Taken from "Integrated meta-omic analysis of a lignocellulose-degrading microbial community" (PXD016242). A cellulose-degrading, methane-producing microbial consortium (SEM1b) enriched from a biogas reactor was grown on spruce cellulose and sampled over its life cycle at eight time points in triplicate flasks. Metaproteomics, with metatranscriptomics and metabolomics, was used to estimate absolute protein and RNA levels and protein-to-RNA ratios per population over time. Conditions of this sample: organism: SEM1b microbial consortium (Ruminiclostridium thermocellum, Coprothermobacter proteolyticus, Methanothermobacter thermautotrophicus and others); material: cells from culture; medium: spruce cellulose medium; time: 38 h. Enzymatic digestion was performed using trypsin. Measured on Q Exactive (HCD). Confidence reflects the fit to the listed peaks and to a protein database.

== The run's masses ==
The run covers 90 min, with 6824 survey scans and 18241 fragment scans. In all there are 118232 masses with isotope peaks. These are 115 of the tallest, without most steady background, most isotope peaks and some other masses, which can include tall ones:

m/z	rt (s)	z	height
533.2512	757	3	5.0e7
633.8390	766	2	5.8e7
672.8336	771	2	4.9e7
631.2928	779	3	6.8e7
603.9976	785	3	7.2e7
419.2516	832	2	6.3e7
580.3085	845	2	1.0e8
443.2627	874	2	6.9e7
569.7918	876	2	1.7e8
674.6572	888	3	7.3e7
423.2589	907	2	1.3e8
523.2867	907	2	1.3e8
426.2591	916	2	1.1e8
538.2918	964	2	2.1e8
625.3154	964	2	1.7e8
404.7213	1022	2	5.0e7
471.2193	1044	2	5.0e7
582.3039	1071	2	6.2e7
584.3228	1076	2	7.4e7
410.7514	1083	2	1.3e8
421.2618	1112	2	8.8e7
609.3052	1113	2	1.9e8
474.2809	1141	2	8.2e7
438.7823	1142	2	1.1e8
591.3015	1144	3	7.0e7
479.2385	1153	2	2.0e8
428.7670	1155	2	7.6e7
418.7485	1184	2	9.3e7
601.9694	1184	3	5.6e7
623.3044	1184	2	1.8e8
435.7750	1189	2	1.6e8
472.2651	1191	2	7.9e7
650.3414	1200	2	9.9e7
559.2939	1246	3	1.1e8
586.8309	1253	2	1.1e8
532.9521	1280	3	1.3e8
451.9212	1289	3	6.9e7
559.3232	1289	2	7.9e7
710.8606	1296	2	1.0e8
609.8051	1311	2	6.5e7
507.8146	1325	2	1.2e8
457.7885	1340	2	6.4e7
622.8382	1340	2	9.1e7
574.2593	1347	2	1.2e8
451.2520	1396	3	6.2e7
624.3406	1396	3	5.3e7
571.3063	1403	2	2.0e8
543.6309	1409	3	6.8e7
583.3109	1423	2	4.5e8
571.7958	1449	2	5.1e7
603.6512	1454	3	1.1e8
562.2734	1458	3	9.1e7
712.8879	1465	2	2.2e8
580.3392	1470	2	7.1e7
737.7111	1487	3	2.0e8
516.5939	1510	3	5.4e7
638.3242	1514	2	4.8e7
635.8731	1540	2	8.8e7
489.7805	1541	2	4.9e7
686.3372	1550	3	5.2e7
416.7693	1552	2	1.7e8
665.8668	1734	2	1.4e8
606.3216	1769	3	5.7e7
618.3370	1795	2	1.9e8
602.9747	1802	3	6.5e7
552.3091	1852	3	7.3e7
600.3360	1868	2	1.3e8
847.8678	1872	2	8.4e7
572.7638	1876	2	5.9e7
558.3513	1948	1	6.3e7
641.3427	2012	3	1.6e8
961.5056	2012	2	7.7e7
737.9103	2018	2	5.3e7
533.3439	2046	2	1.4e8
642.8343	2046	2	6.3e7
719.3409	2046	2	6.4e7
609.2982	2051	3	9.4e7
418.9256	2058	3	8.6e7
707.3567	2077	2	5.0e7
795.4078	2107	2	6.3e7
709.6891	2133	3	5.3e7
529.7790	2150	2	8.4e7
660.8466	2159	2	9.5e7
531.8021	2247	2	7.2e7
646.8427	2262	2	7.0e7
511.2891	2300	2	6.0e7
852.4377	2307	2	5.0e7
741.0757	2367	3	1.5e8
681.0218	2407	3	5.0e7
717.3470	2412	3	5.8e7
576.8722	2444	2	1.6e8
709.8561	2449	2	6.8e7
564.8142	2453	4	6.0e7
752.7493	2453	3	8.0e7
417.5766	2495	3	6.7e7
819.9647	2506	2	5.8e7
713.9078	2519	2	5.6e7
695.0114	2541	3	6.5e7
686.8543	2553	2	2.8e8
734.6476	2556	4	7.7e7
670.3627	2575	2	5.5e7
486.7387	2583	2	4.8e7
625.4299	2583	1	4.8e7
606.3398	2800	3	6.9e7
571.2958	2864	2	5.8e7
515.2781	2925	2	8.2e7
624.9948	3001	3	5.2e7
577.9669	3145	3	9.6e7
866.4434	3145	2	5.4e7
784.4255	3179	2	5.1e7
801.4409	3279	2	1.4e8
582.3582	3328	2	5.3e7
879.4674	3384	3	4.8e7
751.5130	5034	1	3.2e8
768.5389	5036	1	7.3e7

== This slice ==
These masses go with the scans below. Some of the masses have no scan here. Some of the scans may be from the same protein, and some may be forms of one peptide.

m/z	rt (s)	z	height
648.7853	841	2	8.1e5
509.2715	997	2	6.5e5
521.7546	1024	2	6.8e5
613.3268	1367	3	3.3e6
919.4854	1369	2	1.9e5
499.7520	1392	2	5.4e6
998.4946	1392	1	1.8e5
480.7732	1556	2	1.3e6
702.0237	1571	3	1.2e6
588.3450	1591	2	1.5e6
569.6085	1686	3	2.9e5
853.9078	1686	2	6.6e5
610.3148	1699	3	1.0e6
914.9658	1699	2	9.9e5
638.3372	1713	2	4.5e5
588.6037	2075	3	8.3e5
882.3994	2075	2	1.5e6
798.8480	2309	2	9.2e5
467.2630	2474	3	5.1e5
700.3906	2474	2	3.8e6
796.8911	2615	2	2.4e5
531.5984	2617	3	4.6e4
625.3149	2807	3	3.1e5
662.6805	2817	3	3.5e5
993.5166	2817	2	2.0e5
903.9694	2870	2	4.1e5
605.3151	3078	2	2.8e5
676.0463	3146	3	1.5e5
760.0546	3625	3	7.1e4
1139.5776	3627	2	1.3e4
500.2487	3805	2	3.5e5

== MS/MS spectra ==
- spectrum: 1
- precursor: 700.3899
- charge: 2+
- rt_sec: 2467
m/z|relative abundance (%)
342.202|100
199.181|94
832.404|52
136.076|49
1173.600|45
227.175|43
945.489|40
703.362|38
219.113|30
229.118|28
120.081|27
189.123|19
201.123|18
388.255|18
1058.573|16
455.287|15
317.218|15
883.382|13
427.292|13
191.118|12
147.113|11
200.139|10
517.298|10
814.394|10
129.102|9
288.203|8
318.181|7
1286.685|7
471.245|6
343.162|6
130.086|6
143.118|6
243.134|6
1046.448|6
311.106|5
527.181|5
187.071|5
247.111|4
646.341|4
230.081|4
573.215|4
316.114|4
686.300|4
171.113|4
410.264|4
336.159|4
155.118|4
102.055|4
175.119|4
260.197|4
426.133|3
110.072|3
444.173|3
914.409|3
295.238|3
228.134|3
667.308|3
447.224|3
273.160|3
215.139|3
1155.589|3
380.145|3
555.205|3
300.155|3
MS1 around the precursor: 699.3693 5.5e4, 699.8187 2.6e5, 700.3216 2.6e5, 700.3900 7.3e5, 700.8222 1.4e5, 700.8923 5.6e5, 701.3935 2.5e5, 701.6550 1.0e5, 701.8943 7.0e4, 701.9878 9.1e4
Peak labels: y1 +K at 147.11, y2 +I at 260.20, y3 +G at 317.22, y4 +A at 388.26, y5 +E at 517.30, y6 +E at 646.34, y7 +G at 703.36, y8 +E at 832.40, y9 +L at 945.49, y10 +L at 1058.57, y11 +D at 1173.60, y12 +L at 1286.69, b2 +IL at 227.18, b3 +D at 342.20, b4 +L at 455.29, y1-H2O at 129.10, y1-NH3 at 130.09, y8-H2O at 814.39, y11-H2O at 1155.59, a2 at 199.18, a4 at 427.29, internal GI-CO at 143.12, internal GI at 171.11, internal EG at 187.07, internal LD-CO at 201.12, internal LE-CO at 215.14, internal LD at 229.12, internal LE at 243.13, internal LEG at 300.16, internal EGE at 316.11, internal DLLE at 471.25, imm. E at 102.06
ID: ILDLLEGEEAGIK [firm]

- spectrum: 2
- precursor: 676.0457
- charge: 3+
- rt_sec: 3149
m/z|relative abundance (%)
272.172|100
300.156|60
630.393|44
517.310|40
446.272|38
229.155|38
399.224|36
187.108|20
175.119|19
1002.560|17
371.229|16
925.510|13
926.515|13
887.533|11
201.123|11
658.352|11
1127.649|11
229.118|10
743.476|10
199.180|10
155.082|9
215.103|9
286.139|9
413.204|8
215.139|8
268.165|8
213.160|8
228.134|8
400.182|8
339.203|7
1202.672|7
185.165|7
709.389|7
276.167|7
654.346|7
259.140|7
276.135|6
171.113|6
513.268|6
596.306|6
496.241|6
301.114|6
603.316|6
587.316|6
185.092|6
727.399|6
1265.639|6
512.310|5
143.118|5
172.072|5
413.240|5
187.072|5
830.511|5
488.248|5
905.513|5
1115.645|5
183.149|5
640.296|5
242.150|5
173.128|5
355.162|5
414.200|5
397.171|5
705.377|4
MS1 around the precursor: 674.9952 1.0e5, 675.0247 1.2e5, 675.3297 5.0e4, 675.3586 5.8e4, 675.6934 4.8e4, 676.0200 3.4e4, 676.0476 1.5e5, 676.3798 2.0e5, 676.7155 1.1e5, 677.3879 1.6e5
Peak labels: y1 +R at 175.12, y2 +T at 276.17, y4 +GI at 446.27, y5 +A at 517.31, y6 +L at 630.39, y7 +I at 743.48, y8 +S at 830.51, y9 +G at 887.53, y10 +D at 1002.56, y11 +L at 1115.65, y12 +S at 1202.67, b2 +IN at 228.13, b4 +GE at 414.20, b5 +V at 513.27, b7 +IT at 727.40, y2-NH3 at 259.14, b4-NH3 at 397.17, b5-NH3 at 496.24, b7-H2O at 709.39, b13-H2O at 1265.64, internal LAG at 242.15, internal GEV at 286.14, internal NGE at 301.11, internal GSIL at 371.23, internal GEVI at 399.22, internal NGEV at 400.18, internal PSLD at 413.20
ID: INGEVITPSLDGSILAGITR [firm]

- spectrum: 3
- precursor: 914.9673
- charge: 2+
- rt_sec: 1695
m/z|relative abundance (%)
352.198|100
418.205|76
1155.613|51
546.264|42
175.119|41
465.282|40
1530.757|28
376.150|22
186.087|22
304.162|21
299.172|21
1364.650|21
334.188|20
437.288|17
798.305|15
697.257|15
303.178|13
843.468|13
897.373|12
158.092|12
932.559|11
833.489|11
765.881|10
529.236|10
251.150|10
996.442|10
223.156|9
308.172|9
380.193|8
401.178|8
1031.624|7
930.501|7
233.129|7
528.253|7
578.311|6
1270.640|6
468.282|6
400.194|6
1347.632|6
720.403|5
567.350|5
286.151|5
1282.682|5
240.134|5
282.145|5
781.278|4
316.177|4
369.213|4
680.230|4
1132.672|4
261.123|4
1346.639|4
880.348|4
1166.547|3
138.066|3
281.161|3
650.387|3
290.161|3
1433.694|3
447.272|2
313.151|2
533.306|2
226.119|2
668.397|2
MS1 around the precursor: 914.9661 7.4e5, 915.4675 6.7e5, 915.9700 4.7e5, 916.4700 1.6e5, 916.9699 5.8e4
Peak labels: y1 +R at 175.12, y2 +E at 304.16, y3 +N at 418.21, y4 +Q at 546.26, y5 +C[Trioxidation] at 697.26, y6 +T at 798.31, y7 +V at 897.37, y8 +V at 996.44, y10 +GI at 1166.55, y12 +PT at 1364.65, b3 +LTH at 352.20, b4 +I at 465.28, b7 +PTG at 720.40, b8 +I at 833.49, b9 +V at 932.56, b10 +V at 1031.62, b11 +T at 1132.67, y1-NH3 at 158.09, y2-H2O at 286.15, y3-H2O at 400.19, y3-NH3 at 401.18, y4-H2O at 528.25, y4-NH3 at 529.24, y5-NH3 at 680.23, y6-NH3 at 781.28, y7-NH3 at 880.35, y12-H2O at 1346.64, y12-NH3 at 1347.63, b3-H2O at 334.19, b4-H2O at 447.27, a4 at 437.29, internal HI-CO at 223.16, internal HI at 251.15, internal IPTG at 369.21, internal PTGIV at 468.28, internal PTGIVV at 567.35
ID: LTHIPTGIVVTC[Trioxidation]QNER [good]

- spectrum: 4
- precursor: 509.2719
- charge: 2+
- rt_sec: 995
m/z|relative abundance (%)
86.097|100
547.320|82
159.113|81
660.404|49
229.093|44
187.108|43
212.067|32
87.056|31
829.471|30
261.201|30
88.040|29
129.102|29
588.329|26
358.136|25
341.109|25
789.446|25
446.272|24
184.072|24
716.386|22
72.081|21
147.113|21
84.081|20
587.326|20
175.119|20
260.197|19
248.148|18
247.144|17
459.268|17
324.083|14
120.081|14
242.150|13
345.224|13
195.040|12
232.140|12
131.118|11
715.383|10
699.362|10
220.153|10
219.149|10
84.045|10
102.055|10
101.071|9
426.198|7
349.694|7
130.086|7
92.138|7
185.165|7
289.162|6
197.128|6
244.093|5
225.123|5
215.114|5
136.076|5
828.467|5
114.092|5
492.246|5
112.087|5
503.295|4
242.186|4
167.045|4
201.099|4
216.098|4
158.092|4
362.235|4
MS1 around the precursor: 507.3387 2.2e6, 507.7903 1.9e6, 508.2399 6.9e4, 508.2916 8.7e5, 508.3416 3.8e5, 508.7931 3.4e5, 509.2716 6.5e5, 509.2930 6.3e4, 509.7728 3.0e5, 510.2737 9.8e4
Peak labels: y1 +R at 175.12, y2 +G at 232.14, y3 +L at 345.22, y4 +T at 446.27, y5 +T at 547.32, y6 +I at 660.40, y7 +E at 789.45, b2 +NN at 229.09, b3 +E at 358.14, y1-NH3 at 158.09, y2-NH3 at 215.11, b2-NH3 at 212.07, b3-NH3 at 341.11, a1 at 87.06, a2 at 201.10, internal NE-CO at 216.10, internal NE at 244.09, imm. E-H2O at 84.05, imm. L/I at 86.10, imm. E at 102.06, imm. R-NH3 at 112.09
ID: NNEITTLGR [firm]

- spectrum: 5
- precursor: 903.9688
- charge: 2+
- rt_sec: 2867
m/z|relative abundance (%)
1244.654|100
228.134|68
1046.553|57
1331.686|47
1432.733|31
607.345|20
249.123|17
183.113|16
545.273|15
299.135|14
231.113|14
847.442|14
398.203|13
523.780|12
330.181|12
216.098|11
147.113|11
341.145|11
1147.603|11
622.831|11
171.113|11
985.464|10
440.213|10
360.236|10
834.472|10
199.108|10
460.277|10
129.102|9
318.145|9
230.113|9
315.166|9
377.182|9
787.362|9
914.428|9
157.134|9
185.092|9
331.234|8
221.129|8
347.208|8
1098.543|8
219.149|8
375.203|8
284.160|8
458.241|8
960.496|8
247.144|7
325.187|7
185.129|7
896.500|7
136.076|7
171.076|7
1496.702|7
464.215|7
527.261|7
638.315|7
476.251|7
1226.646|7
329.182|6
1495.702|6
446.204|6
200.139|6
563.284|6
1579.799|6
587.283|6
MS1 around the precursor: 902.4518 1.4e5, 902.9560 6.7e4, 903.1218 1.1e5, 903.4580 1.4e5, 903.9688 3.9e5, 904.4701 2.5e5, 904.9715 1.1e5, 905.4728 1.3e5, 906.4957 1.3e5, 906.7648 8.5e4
Peak labels: y1 +K at 147.11, y3 +AI at 331.23, y4 +E at 460.28, y5 +F at 607.35, y7 +QV at 834.47, y9 +PD at 1046.55, y9++ at 523.78, y10 +T at 1147.60, y11 +P at 1244.65, y11++ at 622.83, y12 +S at 1331.69, y13 +T at 1432.73, y14 +F at 1579.80, b3 +GAV at 228.13, b4 +F at 375.20, b5 +T at 476.25, b6 +S at 563.28, y1-H2O at 129.10, y11-H2O at 1226.65, b5-H2O at 458.24, b6-H2O at 545.27, a3 at 200.14, a4 at 347.21, internal AI-CO at 157.13, internal AV at 171.11, internal SP at 185.09, internal AI at 185.13, internal PT at 199.11, internal VF-CO at 219.15, internal FT-CO at 221.13, internal FT-H2O at 231.11, internal VF at 247.14, internal FT at 249.12, internal PDQ at 341.15, internal PDQV at 440.21, internal PDQVF at 587.28, internal PTPDQV at 638.32
ID: GAVFTSPTPDQVFEAIK [firm]

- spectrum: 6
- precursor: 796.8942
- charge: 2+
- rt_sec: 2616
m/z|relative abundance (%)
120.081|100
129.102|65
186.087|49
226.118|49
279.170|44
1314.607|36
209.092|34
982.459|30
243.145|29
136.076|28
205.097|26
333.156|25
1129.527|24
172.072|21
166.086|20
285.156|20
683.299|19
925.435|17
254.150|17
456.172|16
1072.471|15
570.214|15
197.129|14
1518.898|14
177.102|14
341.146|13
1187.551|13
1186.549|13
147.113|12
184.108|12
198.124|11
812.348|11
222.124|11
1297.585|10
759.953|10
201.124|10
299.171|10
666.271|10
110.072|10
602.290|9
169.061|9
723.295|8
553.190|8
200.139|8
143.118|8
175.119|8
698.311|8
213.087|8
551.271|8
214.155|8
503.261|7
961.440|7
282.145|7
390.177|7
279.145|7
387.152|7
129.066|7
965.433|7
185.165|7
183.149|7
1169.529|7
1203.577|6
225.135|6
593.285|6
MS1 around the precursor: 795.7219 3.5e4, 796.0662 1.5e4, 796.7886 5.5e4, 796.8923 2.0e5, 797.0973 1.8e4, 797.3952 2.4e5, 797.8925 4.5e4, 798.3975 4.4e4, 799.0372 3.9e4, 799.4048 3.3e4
Peak labels: y1 +F at 166.09, y2 +I at 279.17, b2 +NK at 243.15, b6 at 698.31, b7 +N at 812.35, b8 +L at 925.44, b9 +G at 982.46, b10 +F at 1129.53, b11 +G at 1186.55, b12 +Q at 1314.61, b2-H2O at 225.14, b2-NH3 at 226.12, b9-NH3 at 965.43, b11-NH3 at 1169.53, b12-NH3 at 1297.59, internal NLG at 285.16, internal GQI at 299.17, internal FGQ at 333.16, internal PDQ at 341.15, internal GFGQ at 390.18, internal PDQD at 456.17, internal PDQDN at 570.21, internal PDQDNL at 683.30, imm. F at 120.08, b11 M+1 at 1187.55
ID: NKPDQDNLGFGQIF [firm]

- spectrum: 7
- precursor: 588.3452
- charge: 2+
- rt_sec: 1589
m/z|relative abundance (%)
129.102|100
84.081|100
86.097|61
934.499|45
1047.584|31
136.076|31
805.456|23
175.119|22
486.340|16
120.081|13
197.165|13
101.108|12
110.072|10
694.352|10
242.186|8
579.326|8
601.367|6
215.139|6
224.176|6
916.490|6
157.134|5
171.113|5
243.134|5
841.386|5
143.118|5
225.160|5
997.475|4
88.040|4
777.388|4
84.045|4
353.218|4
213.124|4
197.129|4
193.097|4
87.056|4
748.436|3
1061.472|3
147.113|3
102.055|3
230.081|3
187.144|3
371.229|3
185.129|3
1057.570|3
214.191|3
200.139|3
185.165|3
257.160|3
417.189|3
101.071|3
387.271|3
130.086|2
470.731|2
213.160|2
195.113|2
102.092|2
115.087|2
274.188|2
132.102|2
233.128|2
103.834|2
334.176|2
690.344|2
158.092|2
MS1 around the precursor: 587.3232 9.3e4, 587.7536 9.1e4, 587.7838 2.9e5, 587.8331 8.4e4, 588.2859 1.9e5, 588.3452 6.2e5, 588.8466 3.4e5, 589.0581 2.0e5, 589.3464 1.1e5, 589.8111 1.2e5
Peak labels: none made
ID: no peptide assigned

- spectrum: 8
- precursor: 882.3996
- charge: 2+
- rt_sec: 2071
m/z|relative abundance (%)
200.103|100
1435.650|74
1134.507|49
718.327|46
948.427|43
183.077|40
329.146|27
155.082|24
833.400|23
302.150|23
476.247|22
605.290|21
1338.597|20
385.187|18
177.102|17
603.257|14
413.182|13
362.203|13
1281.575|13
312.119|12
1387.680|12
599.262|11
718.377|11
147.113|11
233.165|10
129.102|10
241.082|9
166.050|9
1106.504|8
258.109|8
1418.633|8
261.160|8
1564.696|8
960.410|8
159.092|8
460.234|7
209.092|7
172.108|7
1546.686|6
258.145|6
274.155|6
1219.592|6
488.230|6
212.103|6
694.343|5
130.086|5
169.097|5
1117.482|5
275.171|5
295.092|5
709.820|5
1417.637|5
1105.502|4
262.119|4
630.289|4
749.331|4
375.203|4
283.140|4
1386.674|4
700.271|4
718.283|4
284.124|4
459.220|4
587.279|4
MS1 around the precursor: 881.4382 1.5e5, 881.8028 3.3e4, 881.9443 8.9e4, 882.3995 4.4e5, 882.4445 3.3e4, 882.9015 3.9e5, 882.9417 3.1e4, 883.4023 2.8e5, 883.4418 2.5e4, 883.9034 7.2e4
Peak labels: y1 +K at 147.11, y2 +Q at 275.17, y3 +S at 362.20, y4 +N at 476.25, y5 +E at 605.29, y6 +I at 718.38, y7 +D at 833.40, y8 +D at 948.43, y9 +W at 1134.51, y10 +F at 1281.58, y11 +G at 1338.60, y12 +P at 1435.65, y12++ at 718.33, y13 +E at 1564.70, b2 +AQ at 200.10, b3 +E at 329.15, b6 +PGF at 630.29, y1-H2O at 129.10, y1-NH3 at 130.09, y2-NH3 at 258.15, y4-NH3 at 459.22, y5-H2O at 587.28, y9-NH3 at 1117.48, y12-H2O at 1417.64, y12-NH3 at 1418.63, y12-NH3++ at 709.82, y13-H2O at 1546.69, b2-NH3 at 183.08, b3-NH3 at 312.12, a2 at 172.11, internal PG at 155.08, internal QE at 258.11, internal EPG at 284.12, internal PGF at 302.15, internal PGFW at 488.23, internal PGFWD at 603.26, internal PGFWDD at 718.28, imm. W at 159.09
ID: AQEPGFWDDIENSQK [firm]

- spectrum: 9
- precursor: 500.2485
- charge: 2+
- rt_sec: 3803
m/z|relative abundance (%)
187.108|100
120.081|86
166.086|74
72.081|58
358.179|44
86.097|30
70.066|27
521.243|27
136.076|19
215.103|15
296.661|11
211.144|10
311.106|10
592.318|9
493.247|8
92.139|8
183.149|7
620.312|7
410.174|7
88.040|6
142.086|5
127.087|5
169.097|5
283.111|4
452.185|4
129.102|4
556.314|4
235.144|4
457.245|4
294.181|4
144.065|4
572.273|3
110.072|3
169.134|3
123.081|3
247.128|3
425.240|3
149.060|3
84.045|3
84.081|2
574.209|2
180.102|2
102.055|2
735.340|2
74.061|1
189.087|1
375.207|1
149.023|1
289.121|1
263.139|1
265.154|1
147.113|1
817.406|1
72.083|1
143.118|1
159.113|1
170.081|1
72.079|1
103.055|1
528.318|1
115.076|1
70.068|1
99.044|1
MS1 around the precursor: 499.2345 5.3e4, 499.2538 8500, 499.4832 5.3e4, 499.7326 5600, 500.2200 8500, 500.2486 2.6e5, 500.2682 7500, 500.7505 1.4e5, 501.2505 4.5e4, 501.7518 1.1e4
Peak labels: none made
ID: not identified

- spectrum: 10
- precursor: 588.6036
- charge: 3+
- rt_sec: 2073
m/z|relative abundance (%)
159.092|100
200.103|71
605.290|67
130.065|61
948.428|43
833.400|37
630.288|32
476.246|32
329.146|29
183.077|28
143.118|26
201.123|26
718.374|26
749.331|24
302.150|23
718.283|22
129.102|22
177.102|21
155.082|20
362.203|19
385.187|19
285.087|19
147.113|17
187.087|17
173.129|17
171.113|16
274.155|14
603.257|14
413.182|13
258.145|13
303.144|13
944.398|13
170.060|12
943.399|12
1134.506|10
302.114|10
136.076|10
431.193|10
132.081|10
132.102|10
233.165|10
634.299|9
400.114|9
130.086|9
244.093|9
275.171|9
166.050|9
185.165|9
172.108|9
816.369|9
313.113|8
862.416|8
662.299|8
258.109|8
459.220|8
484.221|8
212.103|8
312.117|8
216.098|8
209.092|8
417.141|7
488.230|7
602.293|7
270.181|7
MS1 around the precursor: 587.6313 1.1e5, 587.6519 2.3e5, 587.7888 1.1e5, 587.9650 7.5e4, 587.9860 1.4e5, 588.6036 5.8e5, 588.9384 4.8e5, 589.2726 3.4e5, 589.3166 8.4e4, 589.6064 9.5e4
Same neutral mass as scan 8, at another charge and at about the same time. The peaks in common include scan 8's y2, y3, y4, y5, y6, y7, y8 and y9.
Peak labels: y1 +K at 147.11, y2 +Q at 275.17, y3 +S at 362.20, y4 +N at 476.25, y5 +E at 605.29, y6 +I at 718.37, y7 +D at 833.40, y8 +D at 948.43, y9 +W at 1134.51, b2 +AQ at 200.10, b3 +E at 329.15, b6 +PGF at 630.29, b7 +W at 816.37, y1-H2O at 129.10, y1-NH3 at 130.09, y2-NH3 at 258.15, y4-NH3 at 459.22, b2-NH3 at 183.08, b3-NH3 at 312.12, a2 at 172.11, a6 at 602.29, internal PG at 155.08, internal SQ at 216.10, internal EN at 244.09, internal QE at 258.11, internal WD at 302.11, internal PGF at 302.15, internal WDD at 417.14, internal EPGF at 431.19, internal PGFW at 488.23, internal PGFWD at 603.26, internal PGFWDD at 718.28, imm. W at 159.09
ID: AQEPGFWDDIENSQK [firm]

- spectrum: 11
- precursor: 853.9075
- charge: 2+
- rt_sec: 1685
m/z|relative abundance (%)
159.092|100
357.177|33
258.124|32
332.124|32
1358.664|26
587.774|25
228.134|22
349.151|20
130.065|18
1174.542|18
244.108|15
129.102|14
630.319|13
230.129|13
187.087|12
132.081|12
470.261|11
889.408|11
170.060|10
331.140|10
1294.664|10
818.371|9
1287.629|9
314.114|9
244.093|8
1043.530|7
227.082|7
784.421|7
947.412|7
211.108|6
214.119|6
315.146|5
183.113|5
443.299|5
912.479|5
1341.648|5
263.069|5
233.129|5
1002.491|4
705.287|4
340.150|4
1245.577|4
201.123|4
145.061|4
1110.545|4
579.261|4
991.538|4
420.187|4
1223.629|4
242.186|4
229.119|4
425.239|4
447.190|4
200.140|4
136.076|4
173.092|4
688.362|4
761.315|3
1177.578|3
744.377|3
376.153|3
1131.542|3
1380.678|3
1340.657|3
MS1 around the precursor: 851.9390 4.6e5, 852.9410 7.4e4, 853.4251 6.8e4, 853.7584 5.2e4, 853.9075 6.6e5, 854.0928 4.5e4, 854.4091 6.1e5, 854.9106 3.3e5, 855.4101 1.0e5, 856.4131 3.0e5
Peak labels: y3 +WGS at 349.15, y4 +A at 420.19, b2 +IN at 228.13, b3 +E at 357.18, b4 +L at 470.26, b7 +KGE at 784.42, b8 +Q at 912.48, b10 +M[Oxidation]D at 1174.54, b10++ at 587.77, b11 +I at 1287.63, b12 +A at 1358.66, y2-H2O at 145.06, y3-H2O at 331.14, b2-NH3 at 211.11, b3-NH3 at 340.15, b10-CH4SO at 1110.55, b10-NH3++ at 579.26, b11-CH4SO at 1223.63, b12-CH4SO at 1294.66, b12-H2O at 1340.66, b12-NH3 at 1341.65, a2 at 200.14, internal DI-CO at 201.12, internal DI at 229.12, internal AW-CO at 230.13, internal LK at 242.19, internal NE at 244.09, internal WG at 244.11, internal AW at 258.12, internal M[Oxidation]D at 263.07, internal AWG at 315.15, internal M[Oxidation]DI at 376.15, internal M[Oxidation]DIA at 447.19, imm. W at 159.09
ID: INELKGEQM[Oxidation]DIAWGS [firm]

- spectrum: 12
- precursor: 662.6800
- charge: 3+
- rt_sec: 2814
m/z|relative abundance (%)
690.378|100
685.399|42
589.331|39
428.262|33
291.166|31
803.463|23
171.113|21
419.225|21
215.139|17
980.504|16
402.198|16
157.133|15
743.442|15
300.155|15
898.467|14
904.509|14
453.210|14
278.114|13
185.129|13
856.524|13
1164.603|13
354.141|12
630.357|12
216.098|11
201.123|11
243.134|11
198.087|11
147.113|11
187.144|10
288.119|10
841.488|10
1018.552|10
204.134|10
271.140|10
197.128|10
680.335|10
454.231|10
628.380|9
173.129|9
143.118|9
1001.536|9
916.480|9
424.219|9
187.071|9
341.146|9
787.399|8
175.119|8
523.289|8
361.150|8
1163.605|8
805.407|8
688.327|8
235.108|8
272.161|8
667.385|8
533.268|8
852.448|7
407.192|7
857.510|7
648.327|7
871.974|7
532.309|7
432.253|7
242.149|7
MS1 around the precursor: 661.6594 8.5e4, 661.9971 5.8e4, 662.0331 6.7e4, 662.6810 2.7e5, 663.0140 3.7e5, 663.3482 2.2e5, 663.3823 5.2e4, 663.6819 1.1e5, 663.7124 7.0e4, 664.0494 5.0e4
Peak labels: y1 +K at 147.11, y2 +G at 204.13, y3 +S at 291.17, y4 +Q at 419.23, y5 +I at 532.31, y6 +G at 589.33, y7 +T at 690.38, y8 +I at 803.46, y9 +T at 904.51, y10 +N at 1018.55, b2 +IG at 171.11, b3 +E at 300.16, b8 at 805.41, y4-NH3 at 402.20, y11-H2O at 1163.61, b5-H2O at 454.23, b7-H2O at 688.33, b8-H2O at 787.40, a2 at 143.12, a3 at 272.16, internal GE at 187.07, internal TI-CO at 187.14, internal TI-H2O at 197.13, internal NT-H2O at 198.09, internal TI at 215.14, internal NT at 216.10, internal SF at 235.11, internal IQ at 242.15, internal YN at 278.11, internal GET at 288.12, internal TASF at 407.19
ID: IGETASFVYNTITGIQSGK [firm]

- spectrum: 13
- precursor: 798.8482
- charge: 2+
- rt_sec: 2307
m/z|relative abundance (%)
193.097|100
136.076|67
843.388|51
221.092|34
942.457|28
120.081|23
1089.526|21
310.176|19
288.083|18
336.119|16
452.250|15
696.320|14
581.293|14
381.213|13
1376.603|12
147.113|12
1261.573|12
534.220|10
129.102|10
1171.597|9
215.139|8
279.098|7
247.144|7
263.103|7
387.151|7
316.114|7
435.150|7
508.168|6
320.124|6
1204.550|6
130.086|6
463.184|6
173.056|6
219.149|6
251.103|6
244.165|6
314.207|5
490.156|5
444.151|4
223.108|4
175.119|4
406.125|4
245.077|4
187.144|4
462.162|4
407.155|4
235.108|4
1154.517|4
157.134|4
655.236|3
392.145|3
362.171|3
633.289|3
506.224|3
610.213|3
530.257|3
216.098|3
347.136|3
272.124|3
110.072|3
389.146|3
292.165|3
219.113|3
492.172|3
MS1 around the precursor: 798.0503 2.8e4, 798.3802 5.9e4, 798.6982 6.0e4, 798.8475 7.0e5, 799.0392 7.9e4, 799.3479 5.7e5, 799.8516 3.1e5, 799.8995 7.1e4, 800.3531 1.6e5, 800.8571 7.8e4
Peak labels: none made
ID: no reliable match

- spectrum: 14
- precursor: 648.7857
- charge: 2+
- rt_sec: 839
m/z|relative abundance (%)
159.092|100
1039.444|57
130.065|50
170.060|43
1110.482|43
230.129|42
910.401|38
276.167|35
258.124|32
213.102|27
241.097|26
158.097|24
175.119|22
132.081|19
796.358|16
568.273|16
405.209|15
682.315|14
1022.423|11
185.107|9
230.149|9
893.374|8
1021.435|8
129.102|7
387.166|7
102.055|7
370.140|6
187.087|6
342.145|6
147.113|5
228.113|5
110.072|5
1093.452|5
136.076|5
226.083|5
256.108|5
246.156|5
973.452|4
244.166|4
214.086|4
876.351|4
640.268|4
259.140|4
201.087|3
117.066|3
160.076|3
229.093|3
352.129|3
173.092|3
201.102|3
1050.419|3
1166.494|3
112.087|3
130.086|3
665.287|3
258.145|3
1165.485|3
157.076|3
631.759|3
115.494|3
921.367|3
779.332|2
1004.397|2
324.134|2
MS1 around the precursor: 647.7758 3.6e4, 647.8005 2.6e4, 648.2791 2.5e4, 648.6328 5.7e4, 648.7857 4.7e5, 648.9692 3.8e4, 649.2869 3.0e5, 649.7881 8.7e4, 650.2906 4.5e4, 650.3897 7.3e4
Peak labels: y1 +R at 175.12, y2 +T at 276.17, y3 +E at 405.21, y4 +Y at 568.27, y5 +N at 682.32, y6 +N at 796.36, y7 +N at 910.40, y8 +E at 1039.44, y9 +A at 1110.48, b2 +WA at 258.12, b3 +E at 387.17, y2-NH3 at 259.14, y5-NH3 at 665.29, y6-NH3 at 779.33, y7-NH3 at 893.37, y8-H2O at 1021.44, y8-NH3 at 1022.42, y9-NH3 at 1093.45, a2 at 230.13, precursor-NH3++ at 640.27, internal AE-CO at 173.09, internal AE at 201.09, internal NN at 229.09, imm. E at 102.06, imm. R-NH3 at 112.09, imm. Y at 136.08, imm. W at 159.09
ID: WAENNNYETR [firm]

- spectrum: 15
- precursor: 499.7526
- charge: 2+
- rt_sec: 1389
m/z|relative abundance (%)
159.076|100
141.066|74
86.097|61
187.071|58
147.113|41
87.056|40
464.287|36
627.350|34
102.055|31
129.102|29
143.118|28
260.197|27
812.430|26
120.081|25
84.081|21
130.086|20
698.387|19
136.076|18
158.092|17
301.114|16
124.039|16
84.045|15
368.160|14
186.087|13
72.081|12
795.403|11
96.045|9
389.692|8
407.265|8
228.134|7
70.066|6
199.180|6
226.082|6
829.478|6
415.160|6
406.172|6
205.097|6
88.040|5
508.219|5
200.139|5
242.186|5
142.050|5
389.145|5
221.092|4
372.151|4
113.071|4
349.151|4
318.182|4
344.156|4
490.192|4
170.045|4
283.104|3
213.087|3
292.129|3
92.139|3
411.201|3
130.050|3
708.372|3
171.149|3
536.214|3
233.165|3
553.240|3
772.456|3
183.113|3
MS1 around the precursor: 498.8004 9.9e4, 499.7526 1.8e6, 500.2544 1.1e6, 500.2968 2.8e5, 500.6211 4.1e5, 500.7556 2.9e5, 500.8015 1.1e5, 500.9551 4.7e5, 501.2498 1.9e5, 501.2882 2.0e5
Peak labels: y1 +K at 147.11, y2 +L at 260.20, y3 +F at 407.27, y4 +G at 464.29, y5 +Y at 627.35, y6 +A at 698.39, y7 +N at 812.43, b2 +GE at 187.07, b3 +N at 301.11, b4 +A at 372.15, y1-H2O at 129.10, y1-NH3 at 130.09, y2-H2O at 242.19, y7-NH3 at 795.40, b3-H2O at 283.10, a2 at 159.08, a4 at 344.16, internal NA-CO at 158.09, internal NA at 186.09, internal GF at 205.10, internal YG at 221.09, internal AYG at 292.13, internal GFL at 318.18, internal NAY at 349.15, internal YGF at 368.16, internal NAYG at 406.17, imm. E-H2O at 84.05, imm. K-NH3 at 84.08, imm. L/I at 86.10, imm. N at 87.06, imm. E at 102.06, imm. F at 120.08, imm. Y at 136.08
ID: GENAYGFLK [firm]

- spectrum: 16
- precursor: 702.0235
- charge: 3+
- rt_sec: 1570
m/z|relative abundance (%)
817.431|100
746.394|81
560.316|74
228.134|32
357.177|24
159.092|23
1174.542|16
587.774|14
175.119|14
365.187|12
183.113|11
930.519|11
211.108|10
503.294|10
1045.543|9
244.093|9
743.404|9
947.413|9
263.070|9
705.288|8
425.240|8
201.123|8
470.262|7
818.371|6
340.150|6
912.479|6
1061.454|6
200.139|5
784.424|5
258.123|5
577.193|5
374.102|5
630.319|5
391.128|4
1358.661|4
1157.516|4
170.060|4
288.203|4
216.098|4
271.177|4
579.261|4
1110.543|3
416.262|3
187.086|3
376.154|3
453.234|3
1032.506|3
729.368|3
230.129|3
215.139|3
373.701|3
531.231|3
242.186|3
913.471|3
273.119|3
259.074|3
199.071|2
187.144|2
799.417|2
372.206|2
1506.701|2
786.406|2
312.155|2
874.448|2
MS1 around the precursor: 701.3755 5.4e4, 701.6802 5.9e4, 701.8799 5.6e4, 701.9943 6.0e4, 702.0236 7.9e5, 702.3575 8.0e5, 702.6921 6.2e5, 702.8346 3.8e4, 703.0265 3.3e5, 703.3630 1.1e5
Compared with scan 11, the neutral mass is about 397.25 Da heavier. The peaks in common include scan 11's b2, b3, b4, b7, b8, b10, b10++ and b12. Moved by the same mass: scan 11's y3 to 746.39 (y6 here), y4 to 817.43 (y7 here).
Peak labels: y1 +R at 175.12, y2 +I at 288.20, y3 +Q at 416.26, y4 +S at 503.29, y5 +G at 560.32, y6 +W at 746.39, y6++ at 373.70, y7 +A at 817.43, y8 +I at 930.52, y9 +D at 1045.54, y13 at 1506.70, y15++ +LK at 874.45, b2 +IN at 228.13, b3 +E at 357.18, b4 +L at 470.26, b7 +KGE at 784.42, b8 +Q at 912.48, b10 +M[Oxidation]D at 1174.54, b10++ at 587.77, b12 +IA at 1358.66, y2-NH3 at 271.18, y6-NH3 at 729.37, y6-NH3++ at 365.19, y7-H2O at 799.42, b2-NH3 at 211.11, b3-NH3 at 340.15, b4-NH3 at 453.23, b10-CH4SO at 1110.54, b10-NH3 at 1157.52, b10-NH3++ at 579.26, a2 at 200.14, internal SQ at 216.10, internal AW-CO at 230.13, internal LK at 242.19, internal NE at 244.09, internal AW at 258.12, internal M[Oxidation]D at 263.07, internal GSQ at 273.12, internal M[Oxidation]DI at 376.15, internal QM[Oxidation]D at 391.13, imm. W at 159.09
ID: INELKGEQM[Oxidation]DIAWGSQIR [firm]

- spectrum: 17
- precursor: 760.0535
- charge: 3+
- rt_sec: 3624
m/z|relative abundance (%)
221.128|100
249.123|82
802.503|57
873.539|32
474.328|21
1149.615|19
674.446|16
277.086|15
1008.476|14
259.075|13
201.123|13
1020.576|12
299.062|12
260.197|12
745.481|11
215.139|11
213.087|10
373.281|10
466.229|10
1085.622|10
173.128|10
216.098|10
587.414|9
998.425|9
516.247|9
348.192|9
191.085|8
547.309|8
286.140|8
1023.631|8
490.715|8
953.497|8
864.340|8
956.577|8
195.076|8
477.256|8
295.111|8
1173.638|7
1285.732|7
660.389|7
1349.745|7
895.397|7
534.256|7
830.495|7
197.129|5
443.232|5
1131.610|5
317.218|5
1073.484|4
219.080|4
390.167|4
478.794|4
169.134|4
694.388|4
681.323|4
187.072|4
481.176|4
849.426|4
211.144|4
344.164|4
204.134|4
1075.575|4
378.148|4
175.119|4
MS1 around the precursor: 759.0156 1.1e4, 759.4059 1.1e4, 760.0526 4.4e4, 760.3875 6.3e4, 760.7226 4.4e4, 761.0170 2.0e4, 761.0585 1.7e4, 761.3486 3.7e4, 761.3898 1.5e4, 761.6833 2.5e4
Peak labels: y2 +LK at 260.20, y3 +L at 373.28, y4 +T at 474.33, y5 +I at 587.41, y6 +S at 674.45, y7 +A at 745.48, y8 +G at 802.50, y9 +A at 873.54, y10 +M[Oxidation] at 1020.58, y11 +E at 1149.62, y13 +SI at 1349.75, b2 +TF at 249.12, b3 +V at 348.19, b5 +GE at 534.26, b6 +F at 681.32, y10-CH4SO at 956.58, y11-CH4SO at 1085.62, y11-H2O at 1131.61, y13-CH4SO at 1285.73, b5-H2O at 516.25, b9-H2O at 998.43, a2 at 221.13, internal SI-CO at 173.13, internal GE at 187.07, internal M[Oxidation]A-CO at 191.09, internal IT-H2O at 197.13, internal SI at 201.12, internal IT at 215.14, internal GAS at 216.10, internal M[Oxidation]A at 219.08, internal EM[Oxidation]-H2O at 259.08, internal EM[Oxidation] at 277.09, internal VGE at 286.14, internal FM[Oxidation] at 295.11, internal IEM[Oxidation] at 390.17, internal GEFM[Oxidation] at 481.18
ID: TFVGEFM[Oxidation]TSIEM[Oxidation]AGASITLLK [firm]

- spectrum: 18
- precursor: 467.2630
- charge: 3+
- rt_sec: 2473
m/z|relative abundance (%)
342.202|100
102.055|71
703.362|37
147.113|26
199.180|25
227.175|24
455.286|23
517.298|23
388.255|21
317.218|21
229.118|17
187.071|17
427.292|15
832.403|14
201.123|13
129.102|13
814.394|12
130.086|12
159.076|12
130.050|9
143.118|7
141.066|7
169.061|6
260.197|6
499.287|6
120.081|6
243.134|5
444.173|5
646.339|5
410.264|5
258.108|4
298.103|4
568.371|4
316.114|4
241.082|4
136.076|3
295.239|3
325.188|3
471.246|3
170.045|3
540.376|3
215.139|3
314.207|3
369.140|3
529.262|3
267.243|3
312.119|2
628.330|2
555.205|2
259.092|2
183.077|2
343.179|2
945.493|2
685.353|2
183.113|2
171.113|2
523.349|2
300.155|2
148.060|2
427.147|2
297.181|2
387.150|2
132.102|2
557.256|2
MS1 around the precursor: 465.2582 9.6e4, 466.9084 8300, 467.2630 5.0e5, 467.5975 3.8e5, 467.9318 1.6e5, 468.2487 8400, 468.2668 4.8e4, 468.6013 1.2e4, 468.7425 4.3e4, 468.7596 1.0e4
Same neutral mass as scan 1, in a different charge state and at about the same time. Recurring here: scan 1's y2, y3, y4, y5, y6, y7, y8 and y9.
Peak labels: y1 +K at 147.11, y2 +I at 260.20, y3 +G at 317.22, y4 +A at 388.26, y5 +E at 517.30, y6 +E at 646.34, y7 +G at 703.36, y8 +E at 832.40, y9 +L at 945.49, b2 +IL at 227.18, b3 +D at 342.20, b4 +L at 455.29, b5 +L at 568.37, y1-H2O at 129.10, y1-NH3 at 130.09, y5-H2O at 499.29, y6-H2O at 628.33, y7-H2O at 685.35, y7-H2O++ at 343.18, y8-H2O at 814.39, a2 at 199.18, a3 at 314.21, a4 at 427.29, a5 at 540.38, internal GI-CO at 143.12, internal EG-CO at 159.08, internal EG-H2O at 169.06, internal GI at 171.11, internal EG at 187.07, internal LD-CO at 201.12, internal LE-CO at 215.14, internal LD at 229.12, internal EE-H2O at 241.08, internal LE at 243.13, internal EAG at 258.11, internal EE at 259.09, internal EGE-H2O at 298.10, internal LEG at 300.16, internal EGE at 316.11, internal GEEA at 387.15, internal DLLE at 471.25, imm. E at 102.06
ID: ILDLLEGEEAGIK [firm]

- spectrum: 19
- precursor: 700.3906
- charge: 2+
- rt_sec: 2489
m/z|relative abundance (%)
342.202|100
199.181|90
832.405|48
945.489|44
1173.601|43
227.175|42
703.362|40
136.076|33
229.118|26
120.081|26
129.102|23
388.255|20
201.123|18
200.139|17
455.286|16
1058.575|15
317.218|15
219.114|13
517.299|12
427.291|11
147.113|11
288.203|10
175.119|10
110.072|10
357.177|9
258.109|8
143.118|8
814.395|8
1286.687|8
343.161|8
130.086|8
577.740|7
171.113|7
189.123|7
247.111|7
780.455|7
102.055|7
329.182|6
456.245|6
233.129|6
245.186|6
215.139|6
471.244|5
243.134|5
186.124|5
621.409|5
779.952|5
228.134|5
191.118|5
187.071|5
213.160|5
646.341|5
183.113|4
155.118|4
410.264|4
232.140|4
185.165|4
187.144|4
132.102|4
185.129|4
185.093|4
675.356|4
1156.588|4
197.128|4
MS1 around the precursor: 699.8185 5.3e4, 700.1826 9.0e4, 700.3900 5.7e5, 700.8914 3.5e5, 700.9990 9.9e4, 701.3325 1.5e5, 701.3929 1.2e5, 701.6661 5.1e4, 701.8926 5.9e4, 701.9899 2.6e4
The same neutral mass as scan 18, in a different charge state and at about the same time. Shared peaks include scan 18's y1, y3, y4, y5, y6, y7, y8 and y9.
Peak labels: y1 +K at 147.11, y3 +GI at 317.22, y4 +A at 388.26, y5 +E at 517.30, y6 +E at 646.34, y7 +G at 703.36, y8 +E at 832.41, y9 +L at 945.49, y10 +L at 1058.58, y11 +D at 1173.60, y12 +L at 1286.69, b2 +IL at 227.18, b3 +D at 342.20, b4 +L at 455.29, y1-H2O at 129.10, y1-NH3 at 130.09, y8-H2O at 814.40, a2 at 199.18, a4 at 427.29, internal GI-CO at 143.12, internal GI at 171.11, internal EG at 187.07, internal LD-CO at 201.12, internal LE-CO at 215.14, internal LD at 229.12, internal LE at 243.13, internal EAG at 258.11, internal DLLE at 471.24, imm. E at 102.06
ID: ILDLLEGEEAGIK [firm]

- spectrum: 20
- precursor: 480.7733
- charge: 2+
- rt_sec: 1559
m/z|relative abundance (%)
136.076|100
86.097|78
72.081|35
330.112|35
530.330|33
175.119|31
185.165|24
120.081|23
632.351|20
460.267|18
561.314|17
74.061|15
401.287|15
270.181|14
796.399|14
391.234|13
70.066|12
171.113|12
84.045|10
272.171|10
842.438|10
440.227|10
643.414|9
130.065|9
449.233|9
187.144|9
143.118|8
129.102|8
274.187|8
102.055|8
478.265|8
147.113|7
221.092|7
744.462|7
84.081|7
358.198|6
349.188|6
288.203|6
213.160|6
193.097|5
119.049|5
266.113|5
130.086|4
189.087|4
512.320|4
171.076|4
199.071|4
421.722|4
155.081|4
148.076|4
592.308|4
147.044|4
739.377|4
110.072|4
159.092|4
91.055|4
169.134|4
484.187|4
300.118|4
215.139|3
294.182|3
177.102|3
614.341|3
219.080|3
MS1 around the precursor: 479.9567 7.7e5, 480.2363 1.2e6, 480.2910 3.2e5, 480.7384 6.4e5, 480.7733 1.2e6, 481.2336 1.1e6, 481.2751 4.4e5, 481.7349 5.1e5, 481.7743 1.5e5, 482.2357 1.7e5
Peak labels: y1 +R at 175.12, y2 +L at 288.20, y3 +L at 401.29, y4 +E at 530.33, y5 +I at 643.41, y6 +T at 744.46, y4-H2O at 512.32, b2-H2O at 199.07, b3-H2O at 300.12, a1 at 102.06, a2 at 189.09, imm. T at 74.06, imm. E-H2O at 84.05, imm. L/I at 86.10
ID: ESTIELLR [firm]

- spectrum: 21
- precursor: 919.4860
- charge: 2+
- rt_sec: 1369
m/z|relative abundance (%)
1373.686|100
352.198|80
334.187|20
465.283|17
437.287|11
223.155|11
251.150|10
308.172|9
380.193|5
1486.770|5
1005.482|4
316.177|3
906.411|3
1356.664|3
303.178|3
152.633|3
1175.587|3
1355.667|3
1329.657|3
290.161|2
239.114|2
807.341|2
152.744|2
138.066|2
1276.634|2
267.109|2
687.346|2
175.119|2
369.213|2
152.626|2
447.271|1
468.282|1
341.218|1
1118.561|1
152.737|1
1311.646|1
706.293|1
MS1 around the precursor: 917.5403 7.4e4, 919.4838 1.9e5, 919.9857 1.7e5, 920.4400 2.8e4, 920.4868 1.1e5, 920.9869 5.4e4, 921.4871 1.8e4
Against scan 3, the neutral mass is about 9.04 Da heavier. Recurring here: that scan's b3, b4 and y1. Shifted by that mass: that scan's y5 to 706.29, y6 to 807.34, y7 to 906.41, y8 to 1005.48, y10 to 1175.59.
Peak labels: y1 +R at 175.12, y5 at 706.29, y6 +T at 807.34, y7 +V at 906.41, y8 +V at 1005.48, y9 +I at 1118.56, y10 +G at 1175.59, y11 +T at 1276.63, y12 +P at 1373.69, y12++ at 687.35, y13 +I at 1486.77, b3 +LTH at 352.20, b4 +I at 465.28, y12-H2O at 1355.67, y12-NH3 at 1356.66, b3-H2O at 334.19, b4-H2O at 447.27, a4 at 437.29, internal HI-CO at 223.16, internal TH at 239.11, internal HI at 251.15, internal IPTG at 369.21, internal PTGIV at 468.28
ID: LTHIPTGIVVTC[Carbamidomethyl]QNER [firm]

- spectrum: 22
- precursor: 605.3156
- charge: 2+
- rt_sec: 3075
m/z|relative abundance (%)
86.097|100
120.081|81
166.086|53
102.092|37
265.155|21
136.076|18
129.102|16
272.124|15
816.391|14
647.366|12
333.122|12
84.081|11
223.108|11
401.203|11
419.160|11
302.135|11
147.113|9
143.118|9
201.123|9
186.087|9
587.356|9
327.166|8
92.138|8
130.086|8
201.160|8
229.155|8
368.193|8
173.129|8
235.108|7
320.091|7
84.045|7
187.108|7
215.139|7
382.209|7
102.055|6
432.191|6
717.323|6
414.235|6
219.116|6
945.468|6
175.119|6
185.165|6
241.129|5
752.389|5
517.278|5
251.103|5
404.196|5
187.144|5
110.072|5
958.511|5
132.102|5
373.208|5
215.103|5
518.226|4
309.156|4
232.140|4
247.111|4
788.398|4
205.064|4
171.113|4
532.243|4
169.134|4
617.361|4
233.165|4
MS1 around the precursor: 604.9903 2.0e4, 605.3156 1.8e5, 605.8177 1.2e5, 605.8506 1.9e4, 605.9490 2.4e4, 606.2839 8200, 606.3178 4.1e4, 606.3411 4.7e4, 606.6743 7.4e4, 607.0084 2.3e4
Peak labels: none made
ID: no confident match

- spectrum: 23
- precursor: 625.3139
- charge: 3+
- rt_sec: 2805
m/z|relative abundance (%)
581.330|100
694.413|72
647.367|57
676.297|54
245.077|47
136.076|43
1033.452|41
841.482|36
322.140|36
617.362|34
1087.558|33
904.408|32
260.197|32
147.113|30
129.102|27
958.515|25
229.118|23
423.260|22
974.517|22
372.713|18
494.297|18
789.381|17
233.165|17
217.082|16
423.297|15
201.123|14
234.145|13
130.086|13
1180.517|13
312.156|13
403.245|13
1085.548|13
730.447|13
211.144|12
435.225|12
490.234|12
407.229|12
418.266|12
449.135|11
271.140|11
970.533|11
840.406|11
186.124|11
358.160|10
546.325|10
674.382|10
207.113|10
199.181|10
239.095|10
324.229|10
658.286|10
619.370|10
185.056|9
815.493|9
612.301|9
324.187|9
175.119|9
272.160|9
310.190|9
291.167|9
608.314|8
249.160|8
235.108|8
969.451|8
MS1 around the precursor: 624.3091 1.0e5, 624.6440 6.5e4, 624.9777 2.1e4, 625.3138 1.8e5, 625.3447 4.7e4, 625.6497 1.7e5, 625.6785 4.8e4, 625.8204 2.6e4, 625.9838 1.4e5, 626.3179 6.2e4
Peak labels: y1 +K at 147.11, y2 +L at 260.20, y3 +Y at 423.26, y4 +A at 494.30, y5 +S at 581.33, y5++ at 291.17, y6 +I at 694.41, y7 +F at 841.48, y8 +E at 970.53, y9 +D at 1085.55, b4 at 490.23, b6 +GE at 676.30, b7 +I at 789.38, b8 +D at 904.41, b9 +E at 1033.45, b10 +F at 1180.52, y1-H2O at 129.10, y1-NH3 at 130.09, b2-NH3 at 211.14, b6-CH4SO at 612.30, b6-H2O at 658.29, b8-CH4SO at 840.41, b9-CH4SO at 969.45, internal IS at 201.12, internal AY-CO at 207.11, internal DE-CO at 217.08, internal ID at 229.12, internal AY at 235.11, internal DE at 245.08, internal ISA at 272.16, internal SAY at 322.14, internal EID at 358.16, internal ISAY at 435.23, internal M[Oxidation]DGE at 449.14, imm. Y at 136.08
ID: KVM[Oxidation]DGEIDEFISAYLK [firm]

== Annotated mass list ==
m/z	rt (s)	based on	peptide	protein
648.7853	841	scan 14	WAENNNYETR	prfB
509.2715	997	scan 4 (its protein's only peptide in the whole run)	NNEITTLGR	Aspartokinase (A0A1H3APP0) (rests on one peptide)
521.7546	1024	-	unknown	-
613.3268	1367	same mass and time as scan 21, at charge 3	LTHIPTGIVVTC[Carbamidomethyl]QNER	prfB
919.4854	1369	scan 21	LTHIPTGIVVTC[Carbamidomethyl]QNER	prfB
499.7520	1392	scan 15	GENAYGFLK	prfB
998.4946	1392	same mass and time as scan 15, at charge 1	GENAYGFLK	prfB
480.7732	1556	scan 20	ESTIELLR	Branched-chain-amino-acid aminotransferase (A3DDR1)
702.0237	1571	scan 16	INELKGEQM[Oxidation]DIAWGSQIR	prfB
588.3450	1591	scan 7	unknown	-
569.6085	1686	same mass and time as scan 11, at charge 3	INELKGEQM[Oxidation]DIAWGS	prfB
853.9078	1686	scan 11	INELKGEQM[Oxidation]DIAWGS	prfB
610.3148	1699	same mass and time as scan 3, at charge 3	LTHIPTGIVVTC[Trioxidation]QNER	prfB
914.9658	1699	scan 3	LTHIPTGIVVTC[Trioxidation]QNER	prfB
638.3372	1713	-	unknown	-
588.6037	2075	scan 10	AQEPGFWDDIENSQK	prfB
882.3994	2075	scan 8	AQEPGFWDDIENSQK	prfB
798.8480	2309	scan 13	unknown	-
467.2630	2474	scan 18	ILDLLEGEEAGIK	prfB
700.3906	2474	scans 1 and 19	ILDLLEGEEAGIK	prfB
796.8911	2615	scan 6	NKPDQDNLGFGQIF	Branched-chain-amino-acid aminotransferase (A3DDR1)
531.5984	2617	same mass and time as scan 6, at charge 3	NKPDQDNLGFGQIF	Branched-chain-amino-acid aminotransferase (A3DDR1)
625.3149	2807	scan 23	KVM[Oxidation]DGEIDEFISAYLK	prfB
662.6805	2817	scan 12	IGETASFVYNTITGIQSGK	Branched-chain-amino-acid aminotransferase (A3DDR1)
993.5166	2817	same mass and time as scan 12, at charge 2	IGETASFVYNTITGIQSGK	Branched-chain-amino-acid aminotransferase (A3DDR1)
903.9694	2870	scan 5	GAVFTSPTPDQVFEAIK	dhaK
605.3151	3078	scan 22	unknown	-
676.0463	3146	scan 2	INGEVITPSLDGSILAGITR	Branched-chain-amino-acid aminotransferase (A3DDR1)
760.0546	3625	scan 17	TFVGEFM[Oxidation]TSIEM[Oxidation]AGASITLLK	dhaK
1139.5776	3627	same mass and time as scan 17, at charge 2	TFVGEFM[Oxidation]TSIEM[Oxidation]AGASITLLK	dhaK
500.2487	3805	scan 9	unknown	-

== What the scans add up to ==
- Scans 1, 3, 8, 10, 11, 14, 15, 16, 18, 19, 21 and 23: 8 peptides of Peptide chain release factor 2 (prfB, L7VLT0, Thermoclostridium stercorarium). These scans cover residues 12-26, 126-148, 156-164, 234-249, 278-295 and 319-334 of its 339 residues.
- Scans 2, 6, 12 and 20: 4 peptides of Branched-chain-amino-acid aminotransferase (Cthe_0856, A3DDR1, Acetivibrio thermocellus). These scans cover residues 15-28, 242-269 and 326-344 of its 356 residues.
- Scans 5 and 17: 2 peptides of phosphoenolpyruvate--glycerone phosphotransferase (dhaK, F4LVR8, Tepidanaerobacter acetatoxydans). These scans cover residues 76-92 and 291-311 of its 332 residues.